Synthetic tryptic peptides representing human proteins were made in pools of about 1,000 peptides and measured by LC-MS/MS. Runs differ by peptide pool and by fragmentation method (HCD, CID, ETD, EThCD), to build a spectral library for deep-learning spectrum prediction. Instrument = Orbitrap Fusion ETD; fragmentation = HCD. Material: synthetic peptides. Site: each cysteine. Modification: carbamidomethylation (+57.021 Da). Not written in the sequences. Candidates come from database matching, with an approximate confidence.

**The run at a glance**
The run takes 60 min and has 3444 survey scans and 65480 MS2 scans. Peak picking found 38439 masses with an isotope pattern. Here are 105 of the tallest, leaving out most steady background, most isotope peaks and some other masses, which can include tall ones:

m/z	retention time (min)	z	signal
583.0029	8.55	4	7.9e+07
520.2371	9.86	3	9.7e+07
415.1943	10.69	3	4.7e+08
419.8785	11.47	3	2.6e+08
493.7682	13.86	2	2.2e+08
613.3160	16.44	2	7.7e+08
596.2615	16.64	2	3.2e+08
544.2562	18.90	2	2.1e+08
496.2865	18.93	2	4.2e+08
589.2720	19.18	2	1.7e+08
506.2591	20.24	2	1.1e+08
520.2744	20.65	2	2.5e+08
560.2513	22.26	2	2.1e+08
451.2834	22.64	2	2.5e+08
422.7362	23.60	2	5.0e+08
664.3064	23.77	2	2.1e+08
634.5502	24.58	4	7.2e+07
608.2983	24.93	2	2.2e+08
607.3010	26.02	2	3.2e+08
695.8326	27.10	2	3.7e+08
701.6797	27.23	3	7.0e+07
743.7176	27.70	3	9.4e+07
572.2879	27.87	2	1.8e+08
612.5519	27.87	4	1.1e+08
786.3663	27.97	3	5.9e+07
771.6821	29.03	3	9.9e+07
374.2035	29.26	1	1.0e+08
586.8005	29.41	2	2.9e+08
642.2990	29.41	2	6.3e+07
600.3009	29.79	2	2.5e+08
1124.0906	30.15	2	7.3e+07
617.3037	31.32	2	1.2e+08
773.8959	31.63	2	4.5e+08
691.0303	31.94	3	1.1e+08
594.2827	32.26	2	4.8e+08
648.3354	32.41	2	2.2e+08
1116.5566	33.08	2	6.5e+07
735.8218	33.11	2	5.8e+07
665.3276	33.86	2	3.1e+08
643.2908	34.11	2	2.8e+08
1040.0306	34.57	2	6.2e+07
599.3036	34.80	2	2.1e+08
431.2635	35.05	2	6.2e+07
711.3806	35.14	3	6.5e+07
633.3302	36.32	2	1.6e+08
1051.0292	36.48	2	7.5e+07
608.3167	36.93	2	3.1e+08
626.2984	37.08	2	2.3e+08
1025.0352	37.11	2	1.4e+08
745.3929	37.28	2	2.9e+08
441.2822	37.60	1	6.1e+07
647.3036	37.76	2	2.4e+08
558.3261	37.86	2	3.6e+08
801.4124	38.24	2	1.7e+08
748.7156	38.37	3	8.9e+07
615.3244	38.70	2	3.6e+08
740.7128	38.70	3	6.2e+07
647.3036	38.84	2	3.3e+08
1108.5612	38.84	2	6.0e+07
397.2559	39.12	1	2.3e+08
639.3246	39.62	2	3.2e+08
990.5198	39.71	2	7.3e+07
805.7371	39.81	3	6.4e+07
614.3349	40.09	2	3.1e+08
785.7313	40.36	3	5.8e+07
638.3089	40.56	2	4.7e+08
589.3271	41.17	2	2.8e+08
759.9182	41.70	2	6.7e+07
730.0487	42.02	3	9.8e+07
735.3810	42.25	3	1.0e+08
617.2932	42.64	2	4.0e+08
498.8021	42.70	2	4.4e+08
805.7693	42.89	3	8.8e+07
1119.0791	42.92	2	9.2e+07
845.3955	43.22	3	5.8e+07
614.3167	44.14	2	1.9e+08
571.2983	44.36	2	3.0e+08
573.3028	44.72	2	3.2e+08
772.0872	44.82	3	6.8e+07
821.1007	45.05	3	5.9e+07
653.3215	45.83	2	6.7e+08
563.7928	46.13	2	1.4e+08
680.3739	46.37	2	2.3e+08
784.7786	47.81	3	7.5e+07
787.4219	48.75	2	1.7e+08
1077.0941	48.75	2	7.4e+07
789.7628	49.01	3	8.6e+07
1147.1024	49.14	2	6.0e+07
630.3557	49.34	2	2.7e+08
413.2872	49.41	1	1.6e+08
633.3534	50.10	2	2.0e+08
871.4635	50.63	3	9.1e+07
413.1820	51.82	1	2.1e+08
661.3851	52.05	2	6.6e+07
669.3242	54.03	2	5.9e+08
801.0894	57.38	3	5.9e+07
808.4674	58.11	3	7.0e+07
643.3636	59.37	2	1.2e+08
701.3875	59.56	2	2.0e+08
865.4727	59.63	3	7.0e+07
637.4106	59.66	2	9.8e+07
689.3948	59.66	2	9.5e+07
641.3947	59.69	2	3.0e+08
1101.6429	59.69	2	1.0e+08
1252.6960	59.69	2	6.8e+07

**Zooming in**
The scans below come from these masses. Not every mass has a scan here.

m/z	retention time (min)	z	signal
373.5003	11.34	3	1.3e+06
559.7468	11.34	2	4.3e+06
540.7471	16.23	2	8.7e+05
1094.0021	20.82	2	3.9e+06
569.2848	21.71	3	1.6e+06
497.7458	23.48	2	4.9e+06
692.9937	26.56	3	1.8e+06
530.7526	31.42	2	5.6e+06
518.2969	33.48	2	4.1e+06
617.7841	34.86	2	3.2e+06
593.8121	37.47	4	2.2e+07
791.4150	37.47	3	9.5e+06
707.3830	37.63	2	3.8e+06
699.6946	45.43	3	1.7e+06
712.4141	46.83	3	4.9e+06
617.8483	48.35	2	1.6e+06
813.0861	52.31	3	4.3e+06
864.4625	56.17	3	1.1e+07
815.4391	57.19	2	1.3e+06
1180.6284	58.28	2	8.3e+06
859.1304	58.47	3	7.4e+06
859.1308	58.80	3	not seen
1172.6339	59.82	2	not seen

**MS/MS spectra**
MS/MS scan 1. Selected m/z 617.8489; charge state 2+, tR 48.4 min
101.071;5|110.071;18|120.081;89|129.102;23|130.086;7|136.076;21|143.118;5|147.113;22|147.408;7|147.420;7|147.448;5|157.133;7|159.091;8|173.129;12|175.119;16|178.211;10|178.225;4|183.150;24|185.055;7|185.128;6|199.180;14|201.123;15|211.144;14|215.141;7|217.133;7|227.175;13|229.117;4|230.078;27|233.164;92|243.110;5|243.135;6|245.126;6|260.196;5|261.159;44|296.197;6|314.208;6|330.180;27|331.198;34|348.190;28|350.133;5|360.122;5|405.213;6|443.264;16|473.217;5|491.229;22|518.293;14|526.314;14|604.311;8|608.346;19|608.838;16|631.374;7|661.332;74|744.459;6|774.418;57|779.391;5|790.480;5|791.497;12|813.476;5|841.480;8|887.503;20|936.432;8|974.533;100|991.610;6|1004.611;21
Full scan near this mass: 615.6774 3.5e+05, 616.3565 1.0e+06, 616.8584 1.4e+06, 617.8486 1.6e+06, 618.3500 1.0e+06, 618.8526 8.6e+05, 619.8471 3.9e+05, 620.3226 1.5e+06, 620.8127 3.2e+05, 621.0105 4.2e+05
Annotation:
120.081	immonium F
129.102	y1-H2O
130.086	y1-NH3
147.113	y1
173.129	LS-CO internal
199.180	LL-CO internal
201.123	LS internal
227.175	LL internal
233.164	a2
261.159	b2
296.197	LSL-H2O internal
314.208	LSL internal
330.180	b3-H2O
331.198	y3
348.190	b3
443.264	b4-H2O
473.217	y4-H2O
491.229	y4
604.311	y5
608.838	precursor-H2O++
631.374	b6
661.332	y6
744.459	b7
774.418	y7
887.503	y8
974.533	y9
Suggested sequence: FLSLLGLCPSK (confidence 0.99)

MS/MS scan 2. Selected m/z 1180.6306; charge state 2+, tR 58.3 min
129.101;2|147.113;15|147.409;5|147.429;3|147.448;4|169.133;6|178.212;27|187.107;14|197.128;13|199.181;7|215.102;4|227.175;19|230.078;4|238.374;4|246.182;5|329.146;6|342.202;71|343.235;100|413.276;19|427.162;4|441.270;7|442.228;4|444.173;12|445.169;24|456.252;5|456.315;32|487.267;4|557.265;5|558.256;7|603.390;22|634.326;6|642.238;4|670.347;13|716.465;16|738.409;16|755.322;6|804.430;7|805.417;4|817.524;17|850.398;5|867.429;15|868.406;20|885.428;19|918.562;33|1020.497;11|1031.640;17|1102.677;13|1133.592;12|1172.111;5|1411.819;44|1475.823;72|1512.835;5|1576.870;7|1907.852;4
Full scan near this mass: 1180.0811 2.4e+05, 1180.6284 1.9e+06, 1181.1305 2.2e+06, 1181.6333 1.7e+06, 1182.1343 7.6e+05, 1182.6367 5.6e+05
Annotation:
129.101	y1-H2O
147.113	y1
169.133	PV-CO internal
187.107	DV-CO internal
197.128	PV internal
199.181	a2
215.102	DV internal
227.175	b2
230.078	ND internal
246.182	y2
329.146	DVN internal
342.202	b3
343.235	y3
413.276	a4
441.270	b4
442.228	LDVN internal
444.173	DVND internal
445.169	NDNT internal
456.315	y4
558.256	PEM[Oxidation]AI internal
603.390	y5
670.347	b6
716.465	y6
738.409	y13++
817.524	y7
867.429	b8-H2O
868.406	b8-NH3
885.428	b8
918.562	y8
1031.640	y9
1102.677	y10
1172.111	precursor-NH3++
1411.819	y13-CH4SO
1475.823	y13
1576.870	y14
Suggested sequence: LLDVNDNTPEM[Oxidation]AITTLFLPVK (confidence 0.99)

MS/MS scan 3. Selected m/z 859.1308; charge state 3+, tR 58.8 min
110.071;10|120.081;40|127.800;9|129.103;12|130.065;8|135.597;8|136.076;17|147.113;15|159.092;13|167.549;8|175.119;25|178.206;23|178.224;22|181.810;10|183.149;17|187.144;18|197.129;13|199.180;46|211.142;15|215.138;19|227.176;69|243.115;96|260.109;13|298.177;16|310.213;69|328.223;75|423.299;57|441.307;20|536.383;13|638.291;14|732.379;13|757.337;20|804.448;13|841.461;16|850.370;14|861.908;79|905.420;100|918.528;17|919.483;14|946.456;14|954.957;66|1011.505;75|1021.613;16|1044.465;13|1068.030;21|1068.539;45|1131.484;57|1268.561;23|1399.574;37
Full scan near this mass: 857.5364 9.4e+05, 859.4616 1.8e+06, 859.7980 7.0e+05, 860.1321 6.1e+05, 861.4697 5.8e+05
Annotation:
110.071	immonium H
136.076	immonium Y
159.092	immonium W
175.119	y1
183.149	PI-CO internal
187.144	LT-CO internal
197.129	LT-H2O internal
199.180	a2
211.142	PI internal
215.138	LT internal
227.176	b2
298.177	SPI internal
310.213	b3-H2O
328.223	b3
423.299	b4-H2O
441.307	b4
536.383	b5-H2O
861.908	y13++
905.420	y14++
946.456	y15-NH3++
954.957	y15++
1011.505	y16++
1044.465	y7
1068.030	y17++
1068.539	y17++ isotope
1131.484	y8
1268.561	y9
1399.574	y10
Suggested sequence: LLTILLVSPILMHSNYEYNWR (confidence 0.99)

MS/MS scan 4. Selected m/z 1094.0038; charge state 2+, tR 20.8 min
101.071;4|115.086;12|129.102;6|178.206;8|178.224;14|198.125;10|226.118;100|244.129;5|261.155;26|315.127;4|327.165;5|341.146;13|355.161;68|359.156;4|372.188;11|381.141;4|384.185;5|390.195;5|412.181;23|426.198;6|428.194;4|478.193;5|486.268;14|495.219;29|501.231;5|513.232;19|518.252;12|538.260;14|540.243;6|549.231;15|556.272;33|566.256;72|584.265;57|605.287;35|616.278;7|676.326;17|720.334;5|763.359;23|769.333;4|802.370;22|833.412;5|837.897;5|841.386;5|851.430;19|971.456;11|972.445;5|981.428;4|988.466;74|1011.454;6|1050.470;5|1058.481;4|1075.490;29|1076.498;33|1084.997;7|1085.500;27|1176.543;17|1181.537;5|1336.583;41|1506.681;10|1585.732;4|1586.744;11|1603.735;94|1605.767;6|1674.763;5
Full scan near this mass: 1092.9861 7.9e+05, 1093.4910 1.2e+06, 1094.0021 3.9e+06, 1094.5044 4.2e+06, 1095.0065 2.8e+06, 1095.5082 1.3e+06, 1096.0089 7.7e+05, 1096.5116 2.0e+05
Annotation:
101.071	immonium Q
129.102	y1-H2O
198.125	a2
226.118	b2
244.129	y2-NH3
261.155	y2
315.127	QEG internal
327.165	a3
355.161	b3
359.156	EGTA internal
372.188	y3-H2O
384.185	a4
390.195	y3
412.181	b4
428.194	PGIC internal
495.219	b5-H2O
501.231	y4-NH3
513.232	b5
518.252	y4
538.260	y10++
556.272	a6
566.256	b6-H2O
584.265	b6
605.287	y5
616.278	PGICTS internal
676.326	y6
720.334	b8-H2O
763.359	y7
802.370	y15++
833.412	b9-H2O
837.897	y16++
851.430	b9
971.456	y9-NH3
972.445	y19-H2O++
981.428	y19++
988.466	y9
1011.454	b10
1058.481	y10-NH3
1075.490	y10
1076.498	y10 isotope
1084.997	precursor-H2O++
1085.500	precursor-NH3++
1176.543	y11
1181.537	b12-H2O
1336.583	y12
1506.681	y14
1585.732	y15-H2O
1603.735	y15
1674.763	y16
Suggested sequence: PQEGTAPGICTSPQSASQENK (confidence 0.99)

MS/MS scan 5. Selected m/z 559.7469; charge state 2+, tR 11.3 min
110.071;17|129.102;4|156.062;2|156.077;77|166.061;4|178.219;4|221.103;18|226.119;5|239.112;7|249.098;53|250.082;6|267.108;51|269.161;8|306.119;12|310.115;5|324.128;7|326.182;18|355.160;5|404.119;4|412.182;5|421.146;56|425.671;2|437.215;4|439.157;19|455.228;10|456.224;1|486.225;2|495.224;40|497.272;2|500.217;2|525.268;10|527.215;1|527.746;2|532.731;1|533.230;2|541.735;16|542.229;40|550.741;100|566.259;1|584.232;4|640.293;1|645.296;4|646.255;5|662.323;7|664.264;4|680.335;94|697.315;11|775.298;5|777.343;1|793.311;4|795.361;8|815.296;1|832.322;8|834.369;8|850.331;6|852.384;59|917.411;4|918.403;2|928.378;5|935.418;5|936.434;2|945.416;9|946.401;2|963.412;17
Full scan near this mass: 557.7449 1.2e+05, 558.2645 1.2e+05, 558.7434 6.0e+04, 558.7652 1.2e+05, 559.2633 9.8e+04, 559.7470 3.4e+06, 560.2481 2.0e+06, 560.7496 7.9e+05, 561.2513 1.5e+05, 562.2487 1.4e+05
Annotation:
110.071	immonium H
156.077	y1
226.119	PQ internal
239.112	a2
249.098	b2-H2O
267.108	b2
269.161	y2
306.119	b3-H2O
310.115	HGD internal
324.128	b3
326.182	y3
355.160	PQE internal
412.182	PQEG internal
421.146	b4-H2O
425.671	b8++
437.215	y4-H2O
439.157	b4
455.228	y4
456.224	y4 isotope
495.224	y9++
525.268	PQEGL internal
550.741	precursor-H2O++
566.259	y5-NH3
646.255	b6-H2O
662.323	y6-H2O
664.264	b6
680.335	y6
775.298	b7-H2O
793.311	b7
795.361	y7
832.322	b8-H2O
834.369	y8-H2O
850.331	b8
852.384	y8
935.418	a9
936.434	a9 isotope
963.412	b9
Suggested sequence: EHGDPQEGLH (confidence 0.99)

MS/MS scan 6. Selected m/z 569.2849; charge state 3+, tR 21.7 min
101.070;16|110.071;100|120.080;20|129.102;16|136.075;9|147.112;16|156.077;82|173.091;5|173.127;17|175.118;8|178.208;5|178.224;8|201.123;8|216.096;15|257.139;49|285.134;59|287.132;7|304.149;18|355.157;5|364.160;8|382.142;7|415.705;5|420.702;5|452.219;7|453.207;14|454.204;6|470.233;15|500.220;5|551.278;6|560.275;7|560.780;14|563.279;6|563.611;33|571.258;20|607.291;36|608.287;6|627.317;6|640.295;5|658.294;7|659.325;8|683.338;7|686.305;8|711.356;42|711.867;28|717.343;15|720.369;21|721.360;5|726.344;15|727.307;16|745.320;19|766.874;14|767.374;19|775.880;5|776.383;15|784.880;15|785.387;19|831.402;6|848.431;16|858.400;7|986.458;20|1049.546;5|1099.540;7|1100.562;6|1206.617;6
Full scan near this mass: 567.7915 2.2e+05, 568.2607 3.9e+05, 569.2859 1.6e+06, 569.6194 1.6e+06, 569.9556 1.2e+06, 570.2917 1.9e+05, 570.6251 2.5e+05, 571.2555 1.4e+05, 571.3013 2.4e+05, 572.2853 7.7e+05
Annotation:
101.070	immonium Q
110.071	immonium H
120.080	immonium F
156.077	y1
173.127	SL-CO internal
201.123	SL internal
216.096	SQ internal
257.139	a2
285.134	b2
287.132	SQA internal
304.149	y5++
364.160	b7-H2O++
415.705	y7-H2O++
420.702	b8-H2O++
452.219	y4-H2O
453.207	y4-NH3
454.204	y4-NH3 isotope
470.233	y4
500.220	b4
563.279	precursor-H2O+++
563.611	precursor-NH3+++
571.258	b5
607.291	y5
608.287	y5 isotope
658.294	b6
659.325	y12-NH3++
711.356	y13++
711.867	y13++ isotope
717.343	b13-H2O++
720.369	y6
721.360	y6 isotope
726.344	b13++
727.307	b7-H2O
745.320	b7
766.874	b14-H2O++
767.374	b14-NH3++
775.880	b14++
776.383	y14-NH3++
784.880	y14++
785.387	y14++ isotope
831.402	y7-NH3
848.431	y7
858.400	b8
986.458	b9
1099.540	b10
1100.562	b10 isotope
1206.617	y11
Suggested sequence: HFSQASSLQLHQSVH (confidence 0.99)

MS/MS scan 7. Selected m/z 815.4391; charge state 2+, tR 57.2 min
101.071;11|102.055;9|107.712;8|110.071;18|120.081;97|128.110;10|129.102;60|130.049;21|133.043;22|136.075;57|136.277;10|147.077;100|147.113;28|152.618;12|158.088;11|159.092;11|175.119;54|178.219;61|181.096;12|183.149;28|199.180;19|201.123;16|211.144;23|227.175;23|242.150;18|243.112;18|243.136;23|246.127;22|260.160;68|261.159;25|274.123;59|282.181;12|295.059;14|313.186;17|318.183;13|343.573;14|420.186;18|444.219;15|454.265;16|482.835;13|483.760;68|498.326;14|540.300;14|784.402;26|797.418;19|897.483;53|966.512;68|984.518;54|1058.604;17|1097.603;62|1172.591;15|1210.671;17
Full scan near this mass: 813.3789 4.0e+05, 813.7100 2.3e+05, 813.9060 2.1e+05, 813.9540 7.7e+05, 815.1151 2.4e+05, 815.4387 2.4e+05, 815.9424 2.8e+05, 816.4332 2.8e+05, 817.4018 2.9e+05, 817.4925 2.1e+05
Annotation:
101.071	immonium Q
130.049	y1-NH3
133.043	immonium C(cam)
147.077	y1
183.149	a2
211.144	b2
242.150	y2-H2O
243.136	y2-NH3
260.160	y2
261.159	y2 isotope
313.186	AALG internal
420.186	y3
454.265	b5
784.402	b8
897.483	b9
966.512	b10-H2O
984.518	b10
1097.603	b11
Suggested sequence: IPTAALGCISLLCLQ (confidence 0.99)

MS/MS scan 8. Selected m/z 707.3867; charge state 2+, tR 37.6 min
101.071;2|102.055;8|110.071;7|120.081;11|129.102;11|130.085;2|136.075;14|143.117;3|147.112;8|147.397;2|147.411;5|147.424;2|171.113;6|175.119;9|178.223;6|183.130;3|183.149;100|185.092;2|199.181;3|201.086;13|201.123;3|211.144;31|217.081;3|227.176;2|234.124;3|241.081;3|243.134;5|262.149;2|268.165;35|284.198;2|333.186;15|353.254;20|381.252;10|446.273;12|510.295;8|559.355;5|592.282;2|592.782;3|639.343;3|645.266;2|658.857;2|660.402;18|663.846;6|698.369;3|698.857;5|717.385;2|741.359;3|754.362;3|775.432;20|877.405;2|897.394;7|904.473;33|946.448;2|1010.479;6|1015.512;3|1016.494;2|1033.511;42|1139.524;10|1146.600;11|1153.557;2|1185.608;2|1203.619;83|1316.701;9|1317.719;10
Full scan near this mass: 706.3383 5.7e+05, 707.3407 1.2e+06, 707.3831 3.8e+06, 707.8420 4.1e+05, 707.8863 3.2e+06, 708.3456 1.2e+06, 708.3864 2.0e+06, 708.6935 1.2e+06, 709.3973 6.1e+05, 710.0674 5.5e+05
Annotation:
102.055	immonium E
143.117	IG-CO internal
171.113	IG internal
175.119	y1
183.149	a2
199.181	II-CO internal
211.144	b2
217.081	DT internal
227.176	II internal
243.134	LE internal
262.149	y2
268.165	b3
284.198	IGL internal
333.186	y3
353.254	a4
381.252	b4
446.273	y4
510.295	b5
559.355	y5
639.343	b6
658.857	y12++
660.402	y6
698.369	precursor-H2O++
754.362	b7
775.432	y7
904.473	y8
1015.512	y9-H2O
1016.494	y9-NH3
1033.511	y9
1146.600	y10
1185.608	y11-H2O
1203.619	y11
1316.701	y12
1317.719	y12 isotope
Suggested sequence: PIGLEEDTIIASR (confidence 0.99)

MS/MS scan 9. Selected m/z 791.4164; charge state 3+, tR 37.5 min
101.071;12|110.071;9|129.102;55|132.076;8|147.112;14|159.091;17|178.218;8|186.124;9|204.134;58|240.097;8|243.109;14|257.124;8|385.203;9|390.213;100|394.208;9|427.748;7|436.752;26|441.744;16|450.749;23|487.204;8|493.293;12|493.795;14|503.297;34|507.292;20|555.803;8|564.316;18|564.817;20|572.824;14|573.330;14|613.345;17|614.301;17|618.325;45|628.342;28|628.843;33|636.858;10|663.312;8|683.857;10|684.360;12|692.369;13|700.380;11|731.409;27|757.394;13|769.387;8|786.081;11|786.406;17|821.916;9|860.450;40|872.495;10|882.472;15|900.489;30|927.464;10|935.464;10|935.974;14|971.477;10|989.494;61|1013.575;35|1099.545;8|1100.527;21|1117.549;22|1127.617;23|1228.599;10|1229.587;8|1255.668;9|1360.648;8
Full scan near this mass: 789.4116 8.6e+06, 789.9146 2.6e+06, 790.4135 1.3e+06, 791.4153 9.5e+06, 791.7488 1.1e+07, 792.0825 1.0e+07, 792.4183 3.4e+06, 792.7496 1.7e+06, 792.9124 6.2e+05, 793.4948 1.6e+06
Annotation:
101.071	immonium Q
110.071	immonium H
129.102	y1-H2O
147.112	y1
159.091	immonium W
186.124	y2-H2O
204.134	y2
243.109	NQ internal
257.124	QQ internal
385.203	b7-H2O++
390.213	y3
394.208	b7++
441.744	b8-H2O++
450.749	b8++
487.204	EEID internal
503.297	y4
507.292	b9++
555.803	b10-NH3++
564.316	b10++
564.817	b10++ isotope
613.345	b5
614.301	y10-H2O++
618.325	y5
628.342	b11++
628.843	b11++ isotope
683.857	b12-NH3++
684.360	b12-NH3++ isotope
692.369	b12++
700.380	b6
731.409	y6
860.450	y7
872.495	a8
900.489	b8
935.464	b16++
935.974	b16++ isotope
971.477	y8-H2O
989.494	y8
1013.575	b9
1099.545	y9-H2O
1100.527	y9-NH3
1117.549	y9
1127.617	b10
1255.668	b11
Suggested sequence: KVFTHSSLLNQQEEIDIWGK (confidence 0.99)

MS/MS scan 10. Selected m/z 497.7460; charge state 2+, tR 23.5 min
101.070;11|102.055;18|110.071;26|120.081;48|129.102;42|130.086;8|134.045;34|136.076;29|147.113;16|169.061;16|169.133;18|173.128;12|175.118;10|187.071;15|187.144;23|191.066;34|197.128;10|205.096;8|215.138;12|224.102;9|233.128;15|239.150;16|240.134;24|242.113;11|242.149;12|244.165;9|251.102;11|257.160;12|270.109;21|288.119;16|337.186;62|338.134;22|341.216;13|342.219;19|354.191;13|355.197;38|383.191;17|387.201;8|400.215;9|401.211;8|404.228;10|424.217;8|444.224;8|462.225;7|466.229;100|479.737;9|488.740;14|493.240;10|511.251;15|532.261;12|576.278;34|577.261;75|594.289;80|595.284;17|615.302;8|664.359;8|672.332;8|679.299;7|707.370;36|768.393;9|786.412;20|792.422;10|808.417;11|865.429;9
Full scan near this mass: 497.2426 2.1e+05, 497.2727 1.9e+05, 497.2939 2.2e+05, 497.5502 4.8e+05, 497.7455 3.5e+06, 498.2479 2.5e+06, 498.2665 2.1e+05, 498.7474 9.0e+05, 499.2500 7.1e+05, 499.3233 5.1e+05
Annotation:
101.070	immonium Q
102.055	a1
120.081	immonium F
134.045	y1
169.061	b2-H2O
187.071	b2
187.144	TL-CO internal
191.066	y2
197.128	TL-H2O internal
205.096	FG internal
215.138	TL internal
242.149	LQ internal
257.160	QK internal
270.109	b3-H2O
288.119	b3
338.134	y3
354.191	y6++
383.191	b4-H2O
400.215	GTLQ internal
404.228	QKF internal
424.217	y8-H2O++
466.229	y4
488.740	precursor-H2O++
511.251	b5-H2O
576.278	y5-H2O
577.261	y5-NH3
594.289	y5
595.284	y5 isotope
707.370	y6
786.412	b7-H2O
808.417	y7
Suggested sequence: EGTLQKFGD (confidence 0.99)

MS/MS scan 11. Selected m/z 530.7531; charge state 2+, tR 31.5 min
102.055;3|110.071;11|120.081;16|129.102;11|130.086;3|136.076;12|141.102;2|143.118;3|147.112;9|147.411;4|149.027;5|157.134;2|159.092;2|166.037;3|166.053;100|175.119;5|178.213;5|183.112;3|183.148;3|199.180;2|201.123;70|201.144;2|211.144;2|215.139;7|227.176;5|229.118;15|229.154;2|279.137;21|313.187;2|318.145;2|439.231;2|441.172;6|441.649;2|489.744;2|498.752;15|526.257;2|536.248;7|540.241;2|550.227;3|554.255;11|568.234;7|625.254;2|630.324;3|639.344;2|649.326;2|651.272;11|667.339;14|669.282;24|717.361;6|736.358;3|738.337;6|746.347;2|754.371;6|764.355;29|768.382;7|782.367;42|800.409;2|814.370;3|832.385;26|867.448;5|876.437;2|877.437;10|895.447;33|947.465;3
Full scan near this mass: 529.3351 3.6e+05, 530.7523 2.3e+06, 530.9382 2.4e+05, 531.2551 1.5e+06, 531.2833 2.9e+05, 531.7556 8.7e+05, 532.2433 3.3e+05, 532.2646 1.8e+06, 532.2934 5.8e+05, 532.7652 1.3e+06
Annotation:
102.055	y1-CH4SO
110.071	immonium H
166.053	y1
199.180	LI-CO internal
201.123	a2
215.139	y2-CH4SO
227.176	LI internal
229.118	b2
279.137	y2
439.231	SHTL internal
441.172	DSHT internal
498.752	precursor-CH4SO++
540.241	a5
550.227	b5-H2O
568.234	b5
630.324	y5
651.272	b6-H2O
669.282	b6
717.361	y6
754.371	a7
764.355	b7-H2O
768.382	y7-CH4SO
782.367	b7
814.370	y7-H2O
832.385	y7
867.448	a8
877.437	b8-H2O
895.447	b8
Suggested sequence: DLDSHTLIM[Oxidation] (confidence 0.99)

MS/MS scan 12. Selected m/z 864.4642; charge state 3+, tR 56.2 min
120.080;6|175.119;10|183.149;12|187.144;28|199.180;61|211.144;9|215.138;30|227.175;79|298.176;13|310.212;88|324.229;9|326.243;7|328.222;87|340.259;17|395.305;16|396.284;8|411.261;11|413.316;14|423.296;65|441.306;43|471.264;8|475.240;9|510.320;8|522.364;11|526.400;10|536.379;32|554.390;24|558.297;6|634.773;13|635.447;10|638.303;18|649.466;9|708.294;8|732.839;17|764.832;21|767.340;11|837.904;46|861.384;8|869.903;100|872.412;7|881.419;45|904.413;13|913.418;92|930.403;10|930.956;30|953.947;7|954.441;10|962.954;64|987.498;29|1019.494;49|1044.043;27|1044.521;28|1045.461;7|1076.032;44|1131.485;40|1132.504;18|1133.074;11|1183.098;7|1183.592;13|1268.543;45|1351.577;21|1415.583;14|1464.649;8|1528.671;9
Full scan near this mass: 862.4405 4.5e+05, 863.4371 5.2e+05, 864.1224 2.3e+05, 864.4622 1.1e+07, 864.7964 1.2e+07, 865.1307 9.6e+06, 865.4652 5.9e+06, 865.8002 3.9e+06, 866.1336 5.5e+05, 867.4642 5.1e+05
Relative to scan 3, this peptide measures about 16.00 Da heavier. Recurring here: scan 3's b2, b3, b4, y1, y8 and y9. Shifted by that mass, divided by the ion's charge: that scan's y10 to 1415.583, y13++ to 869.903, y14++ to 913.418, y15++ to 962.954, y16++ to 1019.494.
Annotation:
175.119	y1
183.149	PI-CO internal
187.144	LT-CO internal
199.180	a2
211.144	PI internal
215.138	LT internal
227.175	b2
298.176	SPI internal
310.212	b3-H2O
324.229	PIL internal
326.243	LLV internal
328.222	b3
340.259	ILL internal
411.261	SPIL internal
413.316	a4
423.296	b4-H2O
441.306	b4
471.264	PILM[Oxidation] internal
475.240	y3
526.400	a5
536.379	b5-H2O
554.390	b5
634.773	y9++
638.303	y4
649.466	b6-H2O
708.294	y10++
732.839	y11-CH4SO++
764.832	y11++
767.340	y5
837.904	y13-CH4SO++
861.384	y13-NH3++
869.903	y13++
881.419	y14-CH4SO++
904.413	y14-H2O++
913.418	y14++
930.403	y6
930.956	y15-CH4SO++
953.947	y15-H2O++
954.441	y15-NH3++
962.954	y15++
987.498	y16-CH4SO++
1019.494	y16++
1044.043	y17-CH4SO++
1076.032	y17++
1131.485	y8
1132.504	y8 isotope
1183.098	y19++
1183.592	y19++ isotope
1268.543	y9
1351.577	y10-CH4SO
1415.583	y10
1464.649	y11-CH4SO
1528.671	y11
Suggested sequence: LLTILLVSPILM[Oxidation]HSNYEYNWR (confidence 0.99)

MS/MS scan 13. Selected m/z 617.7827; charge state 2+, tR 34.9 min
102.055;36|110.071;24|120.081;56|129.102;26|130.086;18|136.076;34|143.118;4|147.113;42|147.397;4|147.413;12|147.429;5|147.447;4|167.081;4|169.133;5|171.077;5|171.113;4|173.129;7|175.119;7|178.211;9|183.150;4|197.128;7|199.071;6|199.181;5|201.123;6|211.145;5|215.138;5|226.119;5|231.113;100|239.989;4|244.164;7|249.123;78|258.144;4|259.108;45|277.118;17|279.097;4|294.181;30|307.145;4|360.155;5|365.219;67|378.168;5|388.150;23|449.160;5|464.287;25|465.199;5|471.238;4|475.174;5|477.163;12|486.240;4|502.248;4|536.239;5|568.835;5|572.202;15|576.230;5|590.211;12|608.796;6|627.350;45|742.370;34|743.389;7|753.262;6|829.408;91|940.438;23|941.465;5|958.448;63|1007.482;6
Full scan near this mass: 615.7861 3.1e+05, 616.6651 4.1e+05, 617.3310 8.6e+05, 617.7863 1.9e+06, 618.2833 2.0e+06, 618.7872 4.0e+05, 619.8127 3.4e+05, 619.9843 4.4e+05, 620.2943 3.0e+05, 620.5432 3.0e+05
Annotation:
102.055	a1
120.081	immonium F
129.102	y1-H2O
130.086	y1-NH3
136.076	immonium Y
143.118	VA-CO internal
147.113	y1
171.113	VA internal
249.123	a2
259.108	b2-H2O
277.118	b2
279.097	DY internal
294.181	y2
365.219	y3
378.168	a3
388.150	b3-H2O
464.287	y4
465.199	SDYV internal
590.211	b5-H2O
627.350	y5
742.370	y6
829.408	y7
940.438	y8-H2O
958.448	y8
Suggested sequence: EFESDYVAFK (confidence 0.99)

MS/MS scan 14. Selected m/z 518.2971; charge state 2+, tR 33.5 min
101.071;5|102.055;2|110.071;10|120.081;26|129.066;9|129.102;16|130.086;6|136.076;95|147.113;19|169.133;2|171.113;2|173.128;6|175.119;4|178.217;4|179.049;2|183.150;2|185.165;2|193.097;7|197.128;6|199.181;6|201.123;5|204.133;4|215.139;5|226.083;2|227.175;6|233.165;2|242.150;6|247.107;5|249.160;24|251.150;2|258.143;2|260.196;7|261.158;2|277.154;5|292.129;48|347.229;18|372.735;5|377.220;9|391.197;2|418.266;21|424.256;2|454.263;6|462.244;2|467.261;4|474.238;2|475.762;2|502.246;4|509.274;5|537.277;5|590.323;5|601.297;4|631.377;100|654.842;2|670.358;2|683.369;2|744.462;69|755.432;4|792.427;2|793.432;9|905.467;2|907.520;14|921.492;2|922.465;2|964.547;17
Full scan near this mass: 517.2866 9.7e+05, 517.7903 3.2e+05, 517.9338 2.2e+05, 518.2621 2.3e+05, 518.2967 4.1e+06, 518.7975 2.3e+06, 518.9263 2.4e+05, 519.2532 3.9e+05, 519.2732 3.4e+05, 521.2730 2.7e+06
Annotation:
101.071	a2
129.066	b2
129.102	y1-H2O
130.086	y1-NH3
136.076	immonium Y
147.113	y1
171.113	VA internal
173.128	SL-CO internal
201.123	SL internal
249.160	YI-CO internal
258.143	VAS internal
260.196	y2
277.154	YI internal
292.129	b3
347.229	y3
372.735	y7++
391.197	YIN internal
418.266	y4
454.263	y8++
601.297	b6-NH3
631.377	y6
744.462	y7
907.520	y8
964.547	y9
Suggested sequence: AGYINVASLK (confidence 0.99)

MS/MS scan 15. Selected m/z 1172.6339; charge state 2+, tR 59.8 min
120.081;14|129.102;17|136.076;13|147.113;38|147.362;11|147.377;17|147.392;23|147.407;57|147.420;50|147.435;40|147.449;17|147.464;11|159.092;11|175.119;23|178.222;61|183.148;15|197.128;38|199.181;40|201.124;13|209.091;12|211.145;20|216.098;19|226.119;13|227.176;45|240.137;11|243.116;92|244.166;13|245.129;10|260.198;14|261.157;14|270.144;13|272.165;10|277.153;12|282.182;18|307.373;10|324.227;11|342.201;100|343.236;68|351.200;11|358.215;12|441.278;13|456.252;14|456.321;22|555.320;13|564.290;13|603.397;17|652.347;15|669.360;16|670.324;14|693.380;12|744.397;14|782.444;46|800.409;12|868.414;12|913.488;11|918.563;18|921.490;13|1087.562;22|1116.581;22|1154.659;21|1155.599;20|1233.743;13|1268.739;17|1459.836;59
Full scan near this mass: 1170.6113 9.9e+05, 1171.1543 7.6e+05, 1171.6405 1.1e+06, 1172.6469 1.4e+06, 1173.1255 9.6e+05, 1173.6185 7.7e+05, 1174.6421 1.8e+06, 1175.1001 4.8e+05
Against scan 2, the neutral mass is about 15.99 Da lighter. Shared peaks include that scan's b2, b3, b4, y1, y3, y4, y5 and y8. Shifted by that mass: that scan's y13 to 1459.836.
Annotation:
120.081	immonium F
129.102	y1-H2O
147.113	y1
199.181	a2
227.176	b2
342.201	b3
343.236	y3
358.215	FLP internal
441.278	b4
456.321	y4
555.320	b5
603.397	y5
652.347	b6-H2O
670.324	b6
868.414	b8-NH3
918.563	y8
1233.743	y11
1459.836	y13
Suggested sequence: LLDVNDNTPEMAITTLFLPVK (confidence 0.99)

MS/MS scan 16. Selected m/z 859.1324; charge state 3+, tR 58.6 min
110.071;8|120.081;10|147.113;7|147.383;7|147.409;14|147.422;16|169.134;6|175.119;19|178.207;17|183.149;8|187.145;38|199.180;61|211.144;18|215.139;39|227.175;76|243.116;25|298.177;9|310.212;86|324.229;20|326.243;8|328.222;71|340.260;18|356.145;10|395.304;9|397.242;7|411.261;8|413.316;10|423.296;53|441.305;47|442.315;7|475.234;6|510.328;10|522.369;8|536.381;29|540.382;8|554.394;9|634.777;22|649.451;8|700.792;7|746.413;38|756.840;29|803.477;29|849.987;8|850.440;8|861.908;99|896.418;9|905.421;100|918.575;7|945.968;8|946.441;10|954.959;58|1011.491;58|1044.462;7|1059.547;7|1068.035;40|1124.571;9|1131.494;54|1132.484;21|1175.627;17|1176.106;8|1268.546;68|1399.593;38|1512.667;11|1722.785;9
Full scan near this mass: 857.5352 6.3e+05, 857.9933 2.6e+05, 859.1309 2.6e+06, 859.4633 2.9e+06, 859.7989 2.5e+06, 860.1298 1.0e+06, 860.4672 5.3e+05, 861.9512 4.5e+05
The same precursor as scan 3 and at about the same time. The peaks in common include that scan's y8, y9, y10, y13++, y14++, y15++, y16++ and y17++.
Annotation:
110.071	immonium H
175.119	y1
183.149	PI-CO internal
187.145	LT-CO internal
199.180	a2
211.144	PI internal
215.139	LT internal
227.175	b2
298.177	SPI internal
310.212	b3-H2O
324.229	PIL internal
326.243	LLV internal
328.222	b3
340.260	ILL internal
397.242	LVSP internal
411.261	SPIL internal
413.316	a4
423.296	b4-H2O
441.305	b4
442.315	b4 isotope
475.234	y3
536.381	b5-H2O
554.394	b5
634.777	y9++
649.451	b6-H2O
756.840	y11++
861.908	y13++
896.418	y14-H2O++
905.421	y14++
945.968	y15-H2O++
946.441	y15-NH3++
954.959	y15++
1011.491	y16++
1044.462	y7
1059.547	y17-NH3++
1068.035	y17++
1124.571	y18++
1131.494	y8
1132.484	y8 isotope
1268.546	y9
1399.593	y10
1512.667	y11
1722.785	y13
Suggested sequence: LLTILLVSPILMHSNYEYNWR (confidence 0.99)

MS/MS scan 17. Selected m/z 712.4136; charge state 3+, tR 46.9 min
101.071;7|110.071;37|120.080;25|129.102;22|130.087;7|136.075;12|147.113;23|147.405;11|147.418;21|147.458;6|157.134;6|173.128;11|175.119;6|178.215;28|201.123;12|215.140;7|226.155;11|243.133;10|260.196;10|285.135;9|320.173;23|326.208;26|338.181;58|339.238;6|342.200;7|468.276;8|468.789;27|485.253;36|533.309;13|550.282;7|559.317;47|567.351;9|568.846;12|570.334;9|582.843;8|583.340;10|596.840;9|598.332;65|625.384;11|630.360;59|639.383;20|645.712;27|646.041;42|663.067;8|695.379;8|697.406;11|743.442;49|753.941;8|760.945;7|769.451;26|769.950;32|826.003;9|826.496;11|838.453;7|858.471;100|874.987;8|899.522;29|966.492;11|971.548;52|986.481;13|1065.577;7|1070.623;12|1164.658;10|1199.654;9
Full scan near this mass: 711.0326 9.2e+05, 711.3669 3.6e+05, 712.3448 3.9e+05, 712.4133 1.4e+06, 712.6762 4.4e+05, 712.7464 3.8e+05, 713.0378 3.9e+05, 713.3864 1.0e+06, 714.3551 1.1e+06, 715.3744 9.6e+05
Annotation:
101.071	immonium Q
110.071	immonium H
120.080	immonium F
129.102	y1-H2O
130.087	y1-NH3
147.113	y1
173.128	a2
201.123	b2
226.155	PK internal
243.133	b4++
260.196	y2
285.135	HF internal
320.173	b3-H2O
338.181	b3
339.238	LPK internal
342.200	LEV internal
468.276	PKLE internal
468.789	b8++
485.253	b4
533.309	b9++
559.317	y5
567.351	PKLEV internal
570.334	a5
582.843	b10++
583.340	b10++ isotope
598.332	b5
630.360	y6
639.383	b11++
645.712	y17+++
646.041	y17+++ isotope
695.379	b6
743.442	y7
760.945	y14-NH3++
769.451	y14++
769.950	y14++ isotope
826.003	y15++
826.496	y15++ isotope
858.471	y8
899.522	y16++
971.548	y9
1070.623	y10
1164.658	b10
1199.654	y11
Suggested sequence: SLHFLPKLEVLDLAGNQLK (confidence 0.99)

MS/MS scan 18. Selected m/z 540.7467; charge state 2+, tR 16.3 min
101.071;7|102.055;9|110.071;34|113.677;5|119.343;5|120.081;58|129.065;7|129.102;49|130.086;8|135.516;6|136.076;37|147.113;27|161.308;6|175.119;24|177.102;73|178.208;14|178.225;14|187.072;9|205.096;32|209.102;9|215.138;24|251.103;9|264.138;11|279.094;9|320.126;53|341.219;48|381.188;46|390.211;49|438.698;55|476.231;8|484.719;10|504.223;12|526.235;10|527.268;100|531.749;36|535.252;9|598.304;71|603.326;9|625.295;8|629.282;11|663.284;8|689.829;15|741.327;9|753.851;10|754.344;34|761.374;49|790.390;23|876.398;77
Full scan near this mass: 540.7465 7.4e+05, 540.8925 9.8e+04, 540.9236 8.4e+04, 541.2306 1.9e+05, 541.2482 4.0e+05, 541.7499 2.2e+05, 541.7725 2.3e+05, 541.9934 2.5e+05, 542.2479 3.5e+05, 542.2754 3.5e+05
Annotation:
101.071	immonium Q
110.071	immonium H
120.081	immonium F
136.076	immonium Y
175.119	y1
177.102	a2
205.096	b2
209.102	AH internal
251.103	DY-CO internal
264.138	y4++
279.094	DY internal
320.126	b3
381.188	y6++
390.211	y3
438.698	y7++
527.268	y4
531.749	precursor-H2O++
598.304	y5
761.374	y6
876.398	y7
Suggested sequence: GFDYAHSQR (confidence 0.99)

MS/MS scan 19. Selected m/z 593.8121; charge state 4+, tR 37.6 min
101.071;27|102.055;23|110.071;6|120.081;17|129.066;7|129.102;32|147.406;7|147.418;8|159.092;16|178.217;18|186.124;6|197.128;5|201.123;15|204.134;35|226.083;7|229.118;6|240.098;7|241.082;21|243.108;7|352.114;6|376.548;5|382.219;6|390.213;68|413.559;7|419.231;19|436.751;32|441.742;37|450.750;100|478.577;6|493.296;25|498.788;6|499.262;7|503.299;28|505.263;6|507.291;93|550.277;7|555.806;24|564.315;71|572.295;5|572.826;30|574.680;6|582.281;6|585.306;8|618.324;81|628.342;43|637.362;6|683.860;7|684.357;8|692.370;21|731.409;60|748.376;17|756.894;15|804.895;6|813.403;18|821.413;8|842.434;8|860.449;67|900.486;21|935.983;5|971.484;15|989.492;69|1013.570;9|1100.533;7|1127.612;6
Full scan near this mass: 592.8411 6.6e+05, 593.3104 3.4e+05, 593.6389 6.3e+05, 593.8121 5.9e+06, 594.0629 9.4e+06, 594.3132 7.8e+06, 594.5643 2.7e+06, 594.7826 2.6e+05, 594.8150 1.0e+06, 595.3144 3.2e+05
Same neutral mass as scan 9, in a different charge state and at about the same time. Recurring here: scan 9's b12++, y2, y3, y4, y5, y6, y7 and y8.
Annotation:
101.071	immonium Q
102.055	immonium E
110.071	immonium H
120.081	immonium F
129.102	y1-H2O
159.092	immonium W
186.124	y2-H2O
201.123	SL internal
204.134	y2
229.118	ID internal
243.108	NQ internal
376.548	b10+++
390.213	y3
419.231	b11+++
441.742	b8-H2O++
450.750	b8++
503.299	y4
507.291	b9++
550.277	y9-H2O++
564.315	b10++
618.324	y5
628.342	b11++
683.860	b12-NH3++
684.357	b12-NH3++ isotope
692.370	b12++
731.409	y6
748.376	b13-NH3++
756.894	b13++
821.413	b14++
842.434	y7-H2O
860.449	y7
900.486	b8
971.484	y8-H2O
989.492	y8
1013.570	b9
1100.533	y9-NH3
1127.612	b10
Suggested sequence: KVFTHSSLLNQQEEIDIWGK (confidence 0.99)

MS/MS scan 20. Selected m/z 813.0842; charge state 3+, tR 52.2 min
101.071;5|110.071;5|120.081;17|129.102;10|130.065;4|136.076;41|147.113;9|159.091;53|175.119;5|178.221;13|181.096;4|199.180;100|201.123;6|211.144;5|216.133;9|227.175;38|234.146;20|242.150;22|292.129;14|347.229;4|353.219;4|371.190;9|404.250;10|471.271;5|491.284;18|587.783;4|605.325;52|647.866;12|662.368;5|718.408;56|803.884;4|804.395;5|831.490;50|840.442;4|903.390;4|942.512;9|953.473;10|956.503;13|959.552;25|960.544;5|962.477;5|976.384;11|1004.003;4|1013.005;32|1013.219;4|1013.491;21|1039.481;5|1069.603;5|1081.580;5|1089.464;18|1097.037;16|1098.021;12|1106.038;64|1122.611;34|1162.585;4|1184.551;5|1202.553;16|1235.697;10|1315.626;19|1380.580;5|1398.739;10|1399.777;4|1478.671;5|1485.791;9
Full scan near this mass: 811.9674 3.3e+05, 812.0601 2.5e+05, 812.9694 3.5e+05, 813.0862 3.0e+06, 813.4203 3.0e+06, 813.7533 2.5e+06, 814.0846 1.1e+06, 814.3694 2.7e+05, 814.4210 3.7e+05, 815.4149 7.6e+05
Annotation: no assignments
Suggested sequence: none found

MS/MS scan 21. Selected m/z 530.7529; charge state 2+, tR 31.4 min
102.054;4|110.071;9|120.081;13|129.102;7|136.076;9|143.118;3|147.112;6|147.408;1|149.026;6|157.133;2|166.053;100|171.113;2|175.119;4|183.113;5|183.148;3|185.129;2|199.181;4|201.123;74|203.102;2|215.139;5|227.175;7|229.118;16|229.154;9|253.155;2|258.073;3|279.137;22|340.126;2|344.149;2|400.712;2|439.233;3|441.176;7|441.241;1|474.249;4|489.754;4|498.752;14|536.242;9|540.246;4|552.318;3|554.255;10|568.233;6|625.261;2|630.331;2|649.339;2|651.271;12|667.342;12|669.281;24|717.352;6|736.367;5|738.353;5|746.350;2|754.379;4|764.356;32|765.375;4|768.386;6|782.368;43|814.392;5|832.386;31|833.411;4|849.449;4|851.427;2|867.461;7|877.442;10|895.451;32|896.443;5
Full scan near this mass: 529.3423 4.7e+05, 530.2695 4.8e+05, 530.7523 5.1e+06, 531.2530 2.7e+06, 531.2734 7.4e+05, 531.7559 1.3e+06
The same precursor as scan 11 and at about the same time. The peaks in common include scan 11's b6, b7, b8, y1, y2, y5, y6 and y7.
Annotation:
102.054	y1-CH4SO
110.071	immonium H
166.053	y1
199.181	LI-CO internal
201.123	a2
215.139	y2-CH4SO
227.175	LI internal
229.118	b2
279.137	y2
340.126	DSH internal
344.149	b3
439.233	SHTL internal
441.176	DSHT internal
498.752	precursor-CH4SO++
540.246	a5
568.233	b5
630.331	y5
651.271	b6-H2O
669.281	b6
717.352	y6
754.379	a7
764.356	b7-H2O
768.386	y7-CH4SO
782.368	b7
832.386	y7
867.461	a8
877.442	b8-H2O
895.451	b8
896.443	b8 isotope
Suggested sequence: DLDSHTLIM[Oxidation] (confidence 0.99)

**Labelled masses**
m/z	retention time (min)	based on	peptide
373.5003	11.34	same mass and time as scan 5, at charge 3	EHGDPQEGLH
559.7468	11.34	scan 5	EHGDPQEGLH
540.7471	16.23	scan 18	GFDYAHSQR
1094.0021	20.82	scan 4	PQEGTAPGICTSPQSASQENK
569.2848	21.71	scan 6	HFSQASSLQLHQSVH
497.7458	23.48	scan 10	EGTLQKFGD
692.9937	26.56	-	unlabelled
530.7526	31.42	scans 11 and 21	DLDSHTLIM[Oxidation]
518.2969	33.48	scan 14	AGYINVASLK
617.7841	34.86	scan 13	EFESDYVAFK
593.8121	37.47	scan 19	KVFTHSSLLNQQEEIDIWGK
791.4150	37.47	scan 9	KVFTHSSLLNQQEEIDIWGK
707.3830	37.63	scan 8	PIGLEEDTIIASR
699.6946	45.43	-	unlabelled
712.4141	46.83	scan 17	SLHFLPKLEVLDLAGNQLK
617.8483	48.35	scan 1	FLSLLGLCPSK
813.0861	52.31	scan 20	unlabelled
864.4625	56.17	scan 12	LLTILLVSPILM[Oxidation]HSNYEYNWR
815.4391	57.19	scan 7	IPTAALGCISLLCLQ
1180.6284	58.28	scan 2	LLDVNDNTPEM[Oxidation]AITTLFLPVK
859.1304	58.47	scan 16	LLTILLVSPILMHSNYEYNWR
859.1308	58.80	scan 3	LLTILLVSPILMHSNYEYNWR
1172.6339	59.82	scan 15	LLDVNDNTPEMAITTLFLPVK